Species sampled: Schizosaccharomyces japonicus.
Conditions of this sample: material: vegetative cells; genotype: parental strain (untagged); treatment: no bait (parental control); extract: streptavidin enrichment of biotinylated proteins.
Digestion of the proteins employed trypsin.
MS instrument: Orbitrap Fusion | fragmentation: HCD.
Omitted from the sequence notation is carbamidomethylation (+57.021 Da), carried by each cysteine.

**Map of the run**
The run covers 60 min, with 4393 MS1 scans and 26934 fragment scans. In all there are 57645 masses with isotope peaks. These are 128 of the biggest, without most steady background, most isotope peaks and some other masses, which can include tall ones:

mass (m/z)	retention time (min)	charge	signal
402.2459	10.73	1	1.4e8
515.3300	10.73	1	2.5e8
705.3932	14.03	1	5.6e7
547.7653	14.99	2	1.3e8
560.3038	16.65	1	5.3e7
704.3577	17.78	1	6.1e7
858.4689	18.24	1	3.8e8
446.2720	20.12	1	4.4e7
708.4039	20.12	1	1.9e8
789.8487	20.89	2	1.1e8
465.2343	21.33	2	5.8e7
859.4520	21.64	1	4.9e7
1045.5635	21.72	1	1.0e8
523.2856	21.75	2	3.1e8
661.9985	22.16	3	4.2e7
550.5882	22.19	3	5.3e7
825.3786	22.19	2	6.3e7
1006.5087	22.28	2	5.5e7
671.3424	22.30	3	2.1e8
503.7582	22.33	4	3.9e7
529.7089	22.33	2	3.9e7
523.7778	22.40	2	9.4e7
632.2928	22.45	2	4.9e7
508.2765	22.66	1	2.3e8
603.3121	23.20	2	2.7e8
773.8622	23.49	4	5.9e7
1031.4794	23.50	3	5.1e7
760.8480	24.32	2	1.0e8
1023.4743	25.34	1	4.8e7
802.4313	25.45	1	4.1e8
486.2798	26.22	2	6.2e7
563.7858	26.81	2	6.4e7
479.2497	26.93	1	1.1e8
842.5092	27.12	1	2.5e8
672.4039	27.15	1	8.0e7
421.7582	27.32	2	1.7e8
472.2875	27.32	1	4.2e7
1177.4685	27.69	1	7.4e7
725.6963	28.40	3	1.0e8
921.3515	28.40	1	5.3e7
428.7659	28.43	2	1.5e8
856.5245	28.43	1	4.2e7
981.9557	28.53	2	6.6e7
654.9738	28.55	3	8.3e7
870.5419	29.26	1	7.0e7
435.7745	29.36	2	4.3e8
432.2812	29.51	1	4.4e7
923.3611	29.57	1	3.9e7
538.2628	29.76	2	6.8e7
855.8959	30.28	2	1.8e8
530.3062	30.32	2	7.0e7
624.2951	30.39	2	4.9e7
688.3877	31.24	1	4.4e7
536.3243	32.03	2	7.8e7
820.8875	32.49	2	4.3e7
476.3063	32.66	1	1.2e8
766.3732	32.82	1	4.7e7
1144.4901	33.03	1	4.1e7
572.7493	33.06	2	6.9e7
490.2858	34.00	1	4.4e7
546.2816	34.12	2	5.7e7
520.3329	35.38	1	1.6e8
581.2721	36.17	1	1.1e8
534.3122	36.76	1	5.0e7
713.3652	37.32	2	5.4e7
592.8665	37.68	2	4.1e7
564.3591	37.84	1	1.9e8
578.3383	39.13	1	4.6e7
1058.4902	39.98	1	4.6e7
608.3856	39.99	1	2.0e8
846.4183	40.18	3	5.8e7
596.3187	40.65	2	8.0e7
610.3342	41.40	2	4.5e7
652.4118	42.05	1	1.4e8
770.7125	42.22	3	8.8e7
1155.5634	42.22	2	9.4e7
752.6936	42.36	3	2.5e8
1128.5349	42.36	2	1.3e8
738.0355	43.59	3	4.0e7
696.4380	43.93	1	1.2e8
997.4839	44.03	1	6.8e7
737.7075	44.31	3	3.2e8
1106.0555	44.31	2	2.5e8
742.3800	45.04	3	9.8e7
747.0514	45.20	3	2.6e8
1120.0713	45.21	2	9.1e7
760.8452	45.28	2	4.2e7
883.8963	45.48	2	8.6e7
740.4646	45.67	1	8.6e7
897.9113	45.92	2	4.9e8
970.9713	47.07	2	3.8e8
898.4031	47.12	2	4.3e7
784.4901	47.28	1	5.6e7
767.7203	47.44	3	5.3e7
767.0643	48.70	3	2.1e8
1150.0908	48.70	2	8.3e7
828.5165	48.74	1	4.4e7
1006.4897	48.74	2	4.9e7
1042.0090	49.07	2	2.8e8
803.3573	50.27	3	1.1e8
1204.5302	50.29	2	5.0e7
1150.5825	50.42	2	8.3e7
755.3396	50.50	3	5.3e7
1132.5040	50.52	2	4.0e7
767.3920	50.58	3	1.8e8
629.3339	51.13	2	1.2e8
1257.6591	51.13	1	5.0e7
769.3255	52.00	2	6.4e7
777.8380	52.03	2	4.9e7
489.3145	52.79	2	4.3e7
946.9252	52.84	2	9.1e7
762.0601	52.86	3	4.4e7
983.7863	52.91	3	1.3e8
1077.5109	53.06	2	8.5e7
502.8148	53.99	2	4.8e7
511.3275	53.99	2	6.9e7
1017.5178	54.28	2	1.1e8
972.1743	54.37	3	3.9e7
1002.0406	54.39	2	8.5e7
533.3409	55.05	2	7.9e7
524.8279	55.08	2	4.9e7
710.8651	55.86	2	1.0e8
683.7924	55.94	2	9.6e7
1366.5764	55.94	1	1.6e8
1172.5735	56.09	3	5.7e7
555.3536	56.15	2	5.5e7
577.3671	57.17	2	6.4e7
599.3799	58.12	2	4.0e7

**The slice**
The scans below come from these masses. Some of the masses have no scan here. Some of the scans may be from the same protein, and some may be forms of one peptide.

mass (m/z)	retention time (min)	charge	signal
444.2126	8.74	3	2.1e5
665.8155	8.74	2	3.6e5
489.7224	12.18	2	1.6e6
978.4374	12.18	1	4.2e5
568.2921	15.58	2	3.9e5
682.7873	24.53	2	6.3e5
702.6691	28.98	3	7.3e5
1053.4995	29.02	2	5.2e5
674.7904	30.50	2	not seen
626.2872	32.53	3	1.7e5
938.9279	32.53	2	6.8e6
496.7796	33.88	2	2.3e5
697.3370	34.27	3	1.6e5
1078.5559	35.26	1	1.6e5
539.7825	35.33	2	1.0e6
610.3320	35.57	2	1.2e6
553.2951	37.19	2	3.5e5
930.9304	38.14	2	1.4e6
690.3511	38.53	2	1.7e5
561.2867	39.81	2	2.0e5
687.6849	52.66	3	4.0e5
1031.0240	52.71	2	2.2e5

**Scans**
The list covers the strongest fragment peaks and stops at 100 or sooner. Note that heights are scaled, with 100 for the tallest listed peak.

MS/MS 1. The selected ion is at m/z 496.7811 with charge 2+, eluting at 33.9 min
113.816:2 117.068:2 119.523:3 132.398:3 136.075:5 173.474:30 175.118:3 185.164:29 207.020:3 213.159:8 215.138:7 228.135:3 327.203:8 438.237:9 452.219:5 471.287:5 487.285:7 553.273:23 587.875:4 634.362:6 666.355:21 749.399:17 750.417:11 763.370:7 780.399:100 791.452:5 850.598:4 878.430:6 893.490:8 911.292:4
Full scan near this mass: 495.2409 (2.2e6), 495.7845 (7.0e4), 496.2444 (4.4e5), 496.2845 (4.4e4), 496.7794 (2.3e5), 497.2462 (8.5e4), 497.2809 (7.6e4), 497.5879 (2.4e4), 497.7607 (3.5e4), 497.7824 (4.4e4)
Interpreted peaks:
mz,ion
175.12,y(1) +R
452.22,y(3) +NY
553.27,y(4) +T
666.36,y(5) +L
780.40,y(6) +N
893.49,y(7) +I
213.16,b(2) +VI
327.20,b(3) +N
763.37,y(6)-NH3
438.24,y(7)-H2O²⁺
185.16,a(2)
215.14,internal LT
228.14,internal IN
136.08,immonium Y
Call: VINLTNYR
Confidence: 99%

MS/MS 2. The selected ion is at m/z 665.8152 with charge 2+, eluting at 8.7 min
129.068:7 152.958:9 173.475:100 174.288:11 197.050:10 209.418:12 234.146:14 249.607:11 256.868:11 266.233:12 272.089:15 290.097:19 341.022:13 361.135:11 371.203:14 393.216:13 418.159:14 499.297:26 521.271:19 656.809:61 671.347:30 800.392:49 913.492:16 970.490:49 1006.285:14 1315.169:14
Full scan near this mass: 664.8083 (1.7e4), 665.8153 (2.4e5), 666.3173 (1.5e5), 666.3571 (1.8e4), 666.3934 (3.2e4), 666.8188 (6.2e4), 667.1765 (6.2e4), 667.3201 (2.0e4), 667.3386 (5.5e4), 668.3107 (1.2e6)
Interpreted peaks:
mz,ion
234.15,y(2) +SK
371.20,y(3) +H
499.30,y(4) +K
671.35,y(6) +GD
800.39,y(7) +E
970.49,y(9) +GL
521.27,y(10)²⁺ +A
290.10,b(3) +SSD
361.14,b(4) +A
418.16,b(5) +G
272.09,b(3)-H2O
656.81,parent-H2O²⁺
129.07,internal AG
Call: SSDAGLEGDKHSK
Confidence: 99%

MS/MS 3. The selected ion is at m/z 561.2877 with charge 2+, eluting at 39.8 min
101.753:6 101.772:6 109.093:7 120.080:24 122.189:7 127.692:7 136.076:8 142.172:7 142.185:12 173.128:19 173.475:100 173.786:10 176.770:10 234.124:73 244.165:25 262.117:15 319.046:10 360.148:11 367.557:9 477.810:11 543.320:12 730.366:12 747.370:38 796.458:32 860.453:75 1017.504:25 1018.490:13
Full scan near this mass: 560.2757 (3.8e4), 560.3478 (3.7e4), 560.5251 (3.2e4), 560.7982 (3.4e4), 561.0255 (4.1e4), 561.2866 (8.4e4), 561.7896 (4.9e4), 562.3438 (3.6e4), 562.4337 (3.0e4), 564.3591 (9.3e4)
Interpreted peaks:
mz,ion
244.17,y(2) +PK
747.37,y(6)
860.45,y(7) +L
262.12,b(2) +NF
796.46,y(7)-CH4SO
234.12,a(2)
120.08,immonium F
Call: NFLEM[Oxidation]NLPK
Confidence: 90%

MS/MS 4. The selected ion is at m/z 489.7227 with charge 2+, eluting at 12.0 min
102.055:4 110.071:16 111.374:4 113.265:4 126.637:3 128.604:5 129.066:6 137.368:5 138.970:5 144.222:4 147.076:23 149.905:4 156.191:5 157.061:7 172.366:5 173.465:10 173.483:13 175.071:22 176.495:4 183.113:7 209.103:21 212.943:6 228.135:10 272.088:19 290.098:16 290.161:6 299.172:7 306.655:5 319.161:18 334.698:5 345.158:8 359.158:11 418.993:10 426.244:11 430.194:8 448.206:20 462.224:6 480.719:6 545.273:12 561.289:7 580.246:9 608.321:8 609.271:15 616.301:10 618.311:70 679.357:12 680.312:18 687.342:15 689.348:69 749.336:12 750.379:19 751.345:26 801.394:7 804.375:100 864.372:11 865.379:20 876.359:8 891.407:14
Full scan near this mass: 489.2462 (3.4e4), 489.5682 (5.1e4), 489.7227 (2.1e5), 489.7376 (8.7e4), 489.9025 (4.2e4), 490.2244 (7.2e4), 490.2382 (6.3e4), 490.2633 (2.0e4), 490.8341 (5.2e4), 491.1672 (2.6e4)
Compared with scan 2, this peptide measures about 352.19 Da lighter. Recurring here: scan 2's b(3). Moved by the same mass: that scan's y(6) to 319.16 (y(3) here), y(7) to 448.21 (y(4) here), y(9) to 618.31 (y(6) here).
Interpreted peaks:
mz,ion
319.16,y(3) +GDK
448.21,y(4) +E
561.29,y(5) +L
618.31,y(6) +G
689.35,y(7) +A
804.38,y(8) +D
891.41,y(9) +S
175.07,b(2) +SS
290.10,b(3) +D
430.19,y(4)-H2O
157.06,b(2)-H2O
272.09,b(3)-H2O
147.08,a(2)
480.72,parent-H2O²⁺
129.07,internal AG
102.06,immonium E
Call: SSDAGLEGDK
Confidence: 99%

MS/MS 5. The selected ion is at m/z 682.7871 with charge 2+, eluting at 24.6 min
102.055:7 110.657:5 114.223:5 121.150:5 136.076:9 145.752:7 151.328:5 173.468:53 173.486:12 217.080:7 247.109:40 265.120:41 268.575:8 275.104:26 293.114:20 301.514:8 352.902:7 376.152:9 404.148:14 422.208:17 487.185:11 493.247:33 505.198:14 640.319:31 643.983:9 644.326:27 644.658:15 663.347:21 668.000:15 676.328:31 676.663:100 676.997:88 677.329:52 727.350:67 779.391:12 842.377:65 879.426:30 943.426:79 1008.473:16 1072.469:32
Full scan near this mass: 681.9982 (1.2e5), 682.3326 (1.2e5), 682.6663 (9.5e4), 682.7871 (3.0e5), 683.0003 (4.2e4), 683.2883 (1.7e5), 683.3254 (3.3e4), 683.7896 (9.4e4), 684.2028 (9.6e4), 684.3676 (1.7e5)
Interpreted peaks:
mz,ion
422.21,y(3) +M[Oxidation]QK
493.25,y(4) +A
640.32,y(5) +F
727.35,y(6) +S
842.38,y(7) +D
943.43,y(8) +T
1072.47,y(9) +E
293.11,b(2) +EY
663.35,y(6)-CH4SO
879.43,y(8)-CH4SO
1008.47,y(9)-CH4SO
275.10,b(2)-H2O
404.15,b(3)-H2O
505.20,b(4)-H2O
102.06,a(1)
265.12,a(2)
136.08,immonium Y
Call: EYETDSFAM[Oxidation]QK
Confidence: 99%

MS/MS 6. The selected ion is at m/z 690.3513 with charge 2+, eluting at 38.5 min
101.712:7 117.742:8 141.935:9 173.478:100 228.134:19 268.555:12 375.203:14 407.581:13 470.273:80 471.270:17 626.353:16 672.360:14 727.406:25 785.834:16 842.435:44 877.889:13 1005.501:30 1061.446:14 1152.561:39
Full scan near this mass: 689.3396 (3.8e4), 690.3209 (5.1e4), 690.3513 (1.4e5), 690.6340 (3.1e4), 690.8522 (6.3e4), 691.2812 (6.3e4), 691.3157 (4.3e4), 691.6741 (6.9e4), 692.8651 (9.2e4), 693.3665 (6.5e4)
Interpreted peaks:
mz,ion
470.27,y(4)
626.35,y(6) +GV
727.41,y(7) +T
842.44,y(8) +D
1005.50,y(9) +Y
1152.56,y(10) +F
228.13,b(2) +LN
375.20,b(3) +F
Call: LNFYDTGVPPTR
Confidence: 99%

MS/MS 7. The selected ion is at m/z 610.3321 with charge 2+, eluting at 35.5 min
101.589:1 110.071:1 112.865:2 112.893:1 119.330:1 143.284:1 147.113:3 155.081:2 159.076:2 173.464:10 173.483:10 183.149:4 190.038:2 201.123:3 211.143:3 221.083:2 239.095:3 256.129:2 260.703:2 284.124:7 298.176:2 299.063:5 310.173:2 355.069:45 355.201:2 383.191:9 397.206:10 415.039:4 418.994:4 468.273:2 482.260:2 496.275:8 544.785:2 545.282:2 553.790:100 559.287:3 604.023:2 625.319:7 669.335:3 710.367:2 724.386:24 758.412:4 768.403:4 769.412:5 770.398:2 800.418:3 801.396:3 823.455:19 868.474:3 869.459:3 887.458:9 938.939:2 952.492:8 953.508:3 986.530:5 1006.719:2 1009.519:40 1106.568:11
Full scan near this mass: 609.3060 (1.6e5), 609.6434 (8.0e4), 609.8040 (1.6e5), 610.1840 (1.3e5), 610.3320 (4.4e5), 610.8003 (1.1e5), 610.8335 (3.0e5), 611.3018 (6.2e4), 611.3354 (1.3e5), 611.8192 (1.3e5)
Interpreted peaks:
mz,ion
147.11,y(1) +K
310.17,y(2) +Y
625.32,y(5) +EVS
952.49,y(8) +EVV
1009.52,y(9) +G
1106.57,y(10) +P
553.79,y(10)²⁺
211.14,b(2) +LP
397.21,b(4) +GE
496.28,b(5) +V
724.39,b(7) +VE
823.46,b(8) +V
544.79,y(10)-H2O²⁺
545.28,y(10)-NH3²⁺
183.15,a(2)
155.08,internal PG
284.12,internal PGE
383.19,internal PGEV
482.26,internal PGEVV
Call: LPGEVVEVSYK
Confidence: 99%

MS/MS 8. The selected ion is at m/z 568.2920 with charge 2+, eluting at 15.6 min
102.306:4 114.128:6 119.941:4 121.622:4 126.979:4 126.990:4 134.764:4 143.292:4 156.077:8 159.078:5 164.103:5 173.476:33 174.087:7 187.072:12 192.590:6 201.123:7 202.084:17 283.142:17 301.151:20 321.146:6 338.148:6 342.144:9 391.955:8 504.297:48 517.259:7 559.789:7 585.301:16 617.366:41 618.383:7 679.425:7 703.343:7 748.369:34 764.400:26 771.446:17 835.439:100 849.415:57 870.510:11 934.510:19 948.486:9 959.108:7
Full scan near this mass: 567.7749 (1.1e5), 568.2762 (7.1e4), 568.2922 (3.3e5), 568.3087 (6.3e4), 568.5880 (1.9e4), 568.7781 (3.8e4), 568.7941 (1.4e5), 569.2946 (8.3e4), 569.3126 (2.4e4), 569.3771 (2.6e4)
Interpreted peaks:
mz,ion
617.37,y(6)
764.40,y(7) +M[Oxidation]
835.44,y(8) +A
934.51,y(9) +V
202.08,b(2) +NS
301.15,b(3) +V
771.45,y(8)-CH4SO
870.51,y(9)-CH4SO
283.14,b(3)-H2O
174.09,a(2)
201.12,internal VT
Call: NSVAM[Oxidation]AQAVTK
Confidence: 80%
Runners-up: something unlisted [20%]
Likely also present: DAVTYTEHAK (2+), giving b(2) 187.07, y(5) 585.30, y(6) 748.37, y(7) 849.42, y(8) 948.49

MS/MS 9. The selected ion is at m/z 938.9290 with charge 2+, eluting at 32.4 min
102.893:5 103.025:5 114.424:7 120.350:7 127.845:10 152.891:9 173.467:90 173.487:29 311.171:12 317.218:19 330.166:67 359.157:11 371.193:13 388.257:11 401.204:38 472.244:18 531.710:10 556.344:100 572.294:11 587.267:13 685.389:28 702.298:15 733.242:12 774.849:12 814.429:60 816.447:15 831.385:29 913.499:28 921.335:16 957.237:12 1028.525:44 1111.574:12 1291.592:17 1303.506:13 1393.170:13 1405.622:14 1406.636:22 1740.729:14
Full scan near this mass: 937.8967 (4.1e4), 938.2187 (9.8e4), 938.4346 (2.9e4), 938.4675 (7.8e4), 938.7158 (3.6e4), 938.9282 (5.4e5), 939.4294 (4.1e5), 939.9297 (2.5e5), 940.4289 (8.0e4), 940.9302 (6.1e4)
Interpreted peaks:
mz,ion
317.22,y(3) +AVK
388.26,y(4) +A
556.34,y(6) +PA
685.39,y(7) +E
814.43,y(8) +E
913.50,y(9) +V
1028.53,y(10) +D
1405.62,y(13) +DDM[Oxidation]
330.17,b(3) +TDL
401.20,b(4) +A
472.24,b(5) +A
587.27,b(6) +D
702.30,b(7) +D
1303.51,b(12)-H2O
311.17,internal PAAA
371.19,internal DLAA
1406.64,y(13) 13C
Call: TDLAADDM[Oxidation]DVEEPAAAVK
Confidence: 99%

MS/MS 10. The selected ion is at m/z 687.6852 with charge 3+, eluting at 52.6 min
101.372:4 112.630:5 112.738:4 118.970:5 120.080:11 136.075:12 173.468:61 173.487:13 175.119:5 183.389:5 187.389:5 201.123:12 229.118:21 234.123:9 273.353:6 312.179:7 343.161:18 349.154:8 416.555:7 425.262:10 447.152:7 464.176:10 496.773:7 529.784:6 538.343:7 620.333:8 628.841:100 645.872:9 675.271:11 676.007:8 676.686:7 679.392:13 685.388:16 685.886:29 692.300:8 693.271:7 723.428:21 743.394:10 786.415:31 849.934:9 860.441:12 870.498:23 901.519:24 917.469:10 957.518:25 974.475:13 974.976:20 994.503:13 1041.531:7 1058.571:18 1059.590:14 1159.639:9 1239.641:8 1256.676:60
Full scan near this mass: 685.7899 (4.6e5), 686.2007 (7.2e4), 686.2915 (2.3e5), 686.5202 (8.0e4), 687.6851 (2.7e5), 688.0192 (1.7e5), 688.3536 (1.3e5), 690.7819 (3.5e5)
Interpreted peaks:
mz,ion
175.12,y(1) +R
312.18,y(2) +H
425.26,y(3) +L
538.34,y(4) +I
723.43,y(6) +GQ
870.50,y(7) +F
957.52,y(8) +S
1058.57,y(9) +T
529.78,y(9)²⁺
1159.64,y(10) +T
1256.68,y(11) +P
628.84,y(11)²⁺
685.39,y(12)²⁺ +I
786.42,y(14)²⁺ +SD
974.48,y(17)²⁺ +DNF
229.12,b(2) +ID
343.16,b(3) +N
692.30,b(6) +FSD
1041.53,y(9)-NH3
1239.64,y(11)-NH3
620.33,y(11)-NH3²⁺
675.27,b(6)-NH3
201.12,a(2)
349.15,internal NFS
464.18,internal DNFS
120.08,immonium F
974.98,y(17)²⁺ 13C
Call: IDNFSDIPTTSFGQILHR
Confidence: 99%

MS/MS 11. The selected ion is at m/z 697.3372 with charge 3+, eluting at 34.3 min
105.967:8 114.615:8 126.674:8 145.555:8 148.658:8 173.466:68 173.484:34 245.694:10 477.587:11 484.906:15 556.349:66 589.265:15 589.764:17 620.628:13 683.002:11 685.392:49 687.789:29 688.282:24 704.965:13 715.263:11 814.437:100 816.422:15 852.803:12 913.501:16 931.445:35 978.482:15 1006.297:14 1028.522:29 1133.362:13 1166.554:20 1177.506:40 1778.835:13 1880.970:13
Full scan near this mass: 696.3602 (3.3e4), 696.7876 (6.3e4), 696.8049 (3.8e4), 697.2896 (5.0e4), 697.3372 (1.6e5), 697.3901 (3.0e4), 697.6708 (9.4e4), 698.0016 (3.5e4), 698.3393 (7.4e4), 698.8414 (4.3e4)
Against scan 9, the neutral mass is about 213.15 Da heavier. The peaks in common include that scan's y(6), y(7), y(8), y(9) and y(10).
Interpreted peaks:
mz,ion
556.35,y(6)
685.39,y(7) +E
814.44,y(8) +E
913.50,y(9) +V
1028.52,y(10) +D
816.42,b(8)
931.45,b(9) +D
1177.51,b(11) +MD
589.27,b(11)²⁺
589.76,b(11)²⁺ 13C
Call: TKTDLAADDMDVEEPAAAVK
Confidence: 90%

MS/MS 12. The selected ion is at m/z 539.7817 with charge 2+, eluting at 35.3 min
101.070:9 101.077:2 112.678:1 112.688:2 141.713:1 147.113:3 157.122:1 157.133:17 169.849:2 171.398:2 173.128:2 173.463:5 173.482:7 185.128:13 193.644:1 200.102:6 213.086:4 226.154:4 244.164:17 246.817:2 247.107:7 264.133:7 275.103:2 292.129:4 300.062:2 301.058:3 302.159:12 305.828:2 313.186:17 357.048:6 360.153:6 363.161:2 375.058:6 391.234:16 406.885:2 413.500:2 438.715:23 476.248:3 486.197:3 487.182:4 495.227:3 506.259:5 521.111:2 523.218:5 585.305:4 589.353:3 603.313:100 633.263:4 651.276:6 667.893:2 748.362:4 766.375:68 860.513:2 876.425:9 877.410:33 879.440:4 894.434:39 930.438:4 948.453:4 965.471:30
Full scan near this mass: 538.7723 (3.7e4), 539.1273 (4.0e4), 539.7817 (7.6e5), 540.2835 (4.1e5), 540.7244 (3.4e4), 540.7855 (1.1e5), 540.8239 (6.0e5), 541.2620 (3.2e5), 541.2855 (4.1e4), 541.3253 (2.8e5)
Interpreted peaks:
mz,ion
147.11,y(1) +K
244.16,y(2) +P
391.23,y(3) +F
506.26,y(4) +D
603.31,y(5) +P
302.16,y(5)²⁺
766.38,y(6) +Y
894.43,y(7) +Q
965.47,y(8) +A
185.13,b(2) +LA
313.19,b(3) +Q
476.25,b(4) +Y
226.15,y(2)-H2O
585.31,y(5)-H2O
748.36,y(6)-H2O
876.43,y(7)-H2O
877.41,y(7)-NH3
438.72,y(7)-H2O²⁺
157.13,a(2)
200.10,internal AQ
213.09,internal PD
264.13,internal QY-CO
292.13,internal QY
360.15,internal PDF
523.22,internal YPDF
101.07,immonium Q
Call: LAQYPDFPK
Confidence: 99%

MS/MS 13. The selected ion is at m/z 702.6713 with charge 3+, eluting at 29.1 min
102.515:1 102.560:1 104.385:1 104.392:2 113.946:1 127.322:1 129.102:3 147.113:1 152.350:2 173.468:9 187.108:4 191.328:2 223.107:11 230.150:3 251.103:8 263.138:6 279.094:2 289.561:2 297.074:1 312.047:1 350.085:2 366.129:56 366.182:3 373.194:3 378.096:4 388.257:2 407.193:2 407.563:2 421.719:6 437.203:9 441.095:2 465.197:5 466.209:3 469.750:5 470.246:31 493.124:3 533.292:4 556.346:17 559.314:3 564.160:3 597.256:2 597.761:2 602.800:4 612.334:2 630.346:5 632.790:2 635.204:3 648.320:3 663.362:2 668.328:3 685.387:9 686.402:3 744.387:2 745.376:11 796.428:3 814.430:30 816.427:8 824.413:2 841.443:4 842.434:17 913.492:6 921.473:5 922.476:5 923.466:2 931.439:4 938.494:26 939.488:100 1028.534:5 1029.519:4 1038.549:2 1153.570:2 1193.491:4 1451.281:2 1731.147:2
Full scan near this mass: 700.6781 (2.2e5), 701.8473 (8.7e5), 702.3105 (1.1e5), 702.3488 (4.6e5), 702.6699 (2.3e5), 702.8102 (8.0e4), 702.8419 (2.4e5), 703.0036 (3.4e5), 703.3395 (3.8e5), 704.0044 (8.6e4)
Relative to scan 11, the neutral mass is about 16.00 Da heavier. Recurring here: that scan's b(9), y(6), y(7), y(8), y(9) and y(10). Shifted by that mass, divided by the ion's charge: scan 11's b(11) to 1193.49, b(11)²⁺ to 597.26.
Interpreted peaks:
mz,ion
147.11,y(1) +K
388.26,y(4) +AAV
556.35,y(6) +PA
685.39,y(7) +E
814.43,y(8) +E
913.49,y(9) +V
1028.53,y(10) +D
230.15,b(2) +TK
559.31,b(5) +TDL
630.35,b(6) +A
931.44,b(9) +ADD
1193.49,b(11) +M[Oxidation]D
597.26,b(11)²⁺
129.10,y(1)-H2O
796.43,y(8)-H2O
612.33,b(6)-H2O
597.76,b(11)²⁺ 13C
Call: TKTDLAADDM[Oxidation]DVEEPAAAVK
Confidence: 98%
Likely also present: SYDVPPPNGESLK (2+), giving b(2) 251.10, b(3) 366.13, b(4) 465.20, y(5) 533.29, y(7) 744.39, y(8) 841.44, y(9) 938.49

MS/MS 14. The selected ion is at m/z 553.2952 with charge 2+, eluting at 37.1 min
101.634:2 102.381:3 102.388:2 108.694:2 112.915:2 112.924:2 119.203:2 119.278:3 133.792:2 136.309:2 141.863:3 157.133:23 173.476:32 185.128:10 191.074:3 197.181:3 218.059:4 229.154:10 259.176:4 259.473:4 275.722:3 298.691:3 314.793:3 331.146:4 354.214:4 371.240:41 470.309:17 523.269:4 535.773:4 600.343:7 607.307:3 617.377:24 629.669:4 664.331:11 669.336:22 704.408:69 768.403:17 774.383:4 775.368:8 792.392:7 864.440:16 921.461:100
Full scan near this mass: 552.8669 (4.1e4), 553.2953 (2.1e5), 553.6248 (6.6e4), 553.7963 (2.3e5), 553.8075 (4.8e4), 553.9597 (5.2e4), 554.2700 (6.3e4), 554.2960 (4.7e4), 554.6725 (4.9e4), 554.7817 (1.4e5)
Interpreted peaks:
mz,ion
371.24,y(3) +PVR
470.31,y(4) +V
617.38,y(5) +F
704.41,y(6) +S
864.44,y(7) +C
921.46,y(8) +G
185.13,b(2) +AL
354.21,y(3)-NH3
157.13,a(2)
218.06,internal GC
331.15,internal LGC
Call: ALGCSFVPVR
Confidence: 99%

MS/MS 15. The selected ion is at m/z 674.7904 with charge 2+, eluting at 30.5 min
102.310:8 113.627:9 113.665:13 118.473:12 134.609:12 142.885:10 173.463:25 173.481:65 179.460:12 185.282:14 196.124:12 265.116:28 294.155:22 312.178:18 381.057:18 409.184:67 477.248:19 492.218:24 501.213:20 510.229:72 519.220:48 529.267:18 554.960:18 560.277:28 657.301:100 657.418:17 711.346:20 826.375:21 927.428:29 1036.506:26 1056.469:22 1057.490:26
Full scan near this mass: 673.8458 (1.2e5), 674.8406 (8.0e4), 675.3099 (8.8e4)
Compared with scan 5, this peptide measures about 15.99 Da lighter. Shifted by that mass: scan 5's y(4) to 477.25, y(6) to 711.35, y(7) to 826.38, y(8) to 927.43, y(9) to 1056.47.
Interpreted peaks:
mz,ion
477.25,y(4)
711.35,y(6) +SF
826.38,y(7) +D
927.43,y(8) +T
1056.47,y(9) +E
265.12,a(2)
Call: EYETDSFAMQK
Confidence: 99%

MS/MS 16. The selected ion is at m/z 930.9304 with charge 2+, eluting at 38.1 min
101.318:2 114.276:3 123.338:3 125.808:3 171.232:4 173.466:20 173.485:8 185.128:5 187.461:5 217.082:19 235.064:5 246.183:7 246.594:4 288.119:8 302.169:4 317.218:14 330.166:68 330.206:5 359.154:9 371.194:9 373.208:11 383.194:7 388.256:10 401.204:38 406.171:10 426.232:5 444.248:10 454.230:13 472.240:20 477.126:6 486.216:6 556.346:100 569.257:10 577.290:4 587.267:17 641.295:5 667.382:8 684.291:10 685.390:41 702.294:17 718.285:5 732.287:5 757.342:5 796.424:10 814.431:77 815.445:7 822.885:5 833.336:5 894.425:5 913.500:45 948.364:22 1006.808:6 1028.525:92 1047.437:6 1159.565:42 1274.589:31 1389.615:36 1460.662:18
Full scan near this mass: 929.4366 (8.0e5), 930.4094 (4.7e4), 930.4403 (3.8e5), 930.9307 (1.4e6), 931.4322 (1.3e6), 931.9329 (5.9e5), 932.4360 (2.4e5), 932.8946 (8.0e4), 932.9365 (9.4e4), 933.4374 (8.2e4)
Compared with scan 9, the neutral mass is about 16.00 Da lighter. Shared peaks include that scan's b(7), y(3), y(4), y(6), y(7), y(8), y(9) and y(10). Moved by the same mass: that scan's y(13) to 1389.62.
Interpreted peaks:
mz,ion
246.18,y(2) +VK
317.22,y(3) +A
388.26,y(4) +A
556.35,y(6) +PA
685.39,y(7) +E
814.43,y(8) +E
913.50,y(9) +V
1028.53,y(10) +D
1159.57,y(11) +M
1274.59,y(12) +D
1389.62,y(13) +D
1460.66,y(14) +A
822.89,y(16)²⁺ +LA
217.08,b(2) +TD
330.17,b(3) +L
401.20,b(4) +A
472.24,b(5) +A
587.27,b(6) +D
702.29,b(7) +D
833.34,b(8) +M
948.36,b(9) +D
1047.44,b(10) +V
667.38,y(7)-H2O
796.42,y(8)-H2O
757.34,y(15)-H2O²⁺
383.19,b(4)-H2O
454.23,b(5)-H2O
569.26,b(6)-H2O
684.29,b(7)-H2O
302.17,a(3)
373.21,a(4)
444.25,a(5)
185.13,internal LA
371.19,internal DLAA
477.13,internal DDMD
Call: TDLAADDMDVEEPAAAVK
Confidence: 99%

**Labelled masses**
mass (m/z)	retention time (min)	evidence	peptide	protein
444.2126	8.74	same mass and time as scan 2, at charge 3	SSDAGLEGDKHSK	nop56
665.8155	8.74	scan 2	SSDAGLEGDKHSK	nop56
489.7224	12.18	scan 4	SSDAGLEGDK	nop56
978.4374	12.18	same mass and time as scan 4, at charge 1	SSDAGLEGDK	nop56
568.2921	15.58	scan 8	NSVAM[Oxidation]AQAVTK (uncertain)	nop56, if the peptide is right
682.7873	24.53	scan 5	EYETDSFAM[Oxidation]QK	apt1
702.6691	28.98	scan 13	TKTDLAADDM[Oxidation]DVEEPAAAVK	nop56
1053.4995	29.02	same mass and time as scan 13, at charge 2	TKTDLAADDM[Oxidation]DVEEPAAAVK	nop56
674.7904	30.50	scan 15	EYETDSFAMQK	apt1
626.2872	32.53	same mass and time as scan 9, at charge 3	TDLAADDM[Oxidation]DVEEPAAAVK	nop56
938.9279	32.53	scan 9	TDLAADDM[Oxidation]DVEEPAAAVK	nop56
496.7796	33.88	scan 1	VINLTNYR	nop56
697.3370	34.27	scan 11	TKTDLAADDMDVEEPAAAVK	nop56
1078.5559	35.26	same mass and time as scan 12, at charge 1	LAQYPDFPK	apt1
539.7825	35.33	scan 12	LAQYPDFPK	apt1
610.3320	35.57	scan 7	LPGEVVEVSYK	apt1
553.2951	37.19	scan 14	ALGCSFVPVR	apt1
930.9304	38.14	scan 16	TDLAADDMDVEEPAAAVK	nop56
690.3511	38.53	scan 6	LNFYDTGVPPTR	nop56
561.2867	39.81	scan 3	NFLEM[Oxidation]NLPK	nop56
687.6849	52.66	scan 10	IDNFSDIPTTSFGQILHR	nop56
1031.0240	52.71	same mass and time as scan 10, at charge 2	IDNFSDIPTTSFGQILHR	nop56

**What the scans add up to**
- Scans 1, 2, 3, 4, 6, 9, 10, 11, 13 and 16: 8 peptides of Nucleolar protein 56 (nop56, B6K2A9). These scans cover residues 77-85, 274-281, 385-402, 408-419, 431-450 and 474-486 of its 495 residues. Scan 8 may belong here too.
- Scans 5, 7, 12, 14 and 15: 4 peptides of adenine phosphoribosyltransferase (apt1, B6JZ35). These scans cover residues 13-21, 77-86, 91-101 and 103-113 of its 188 residues.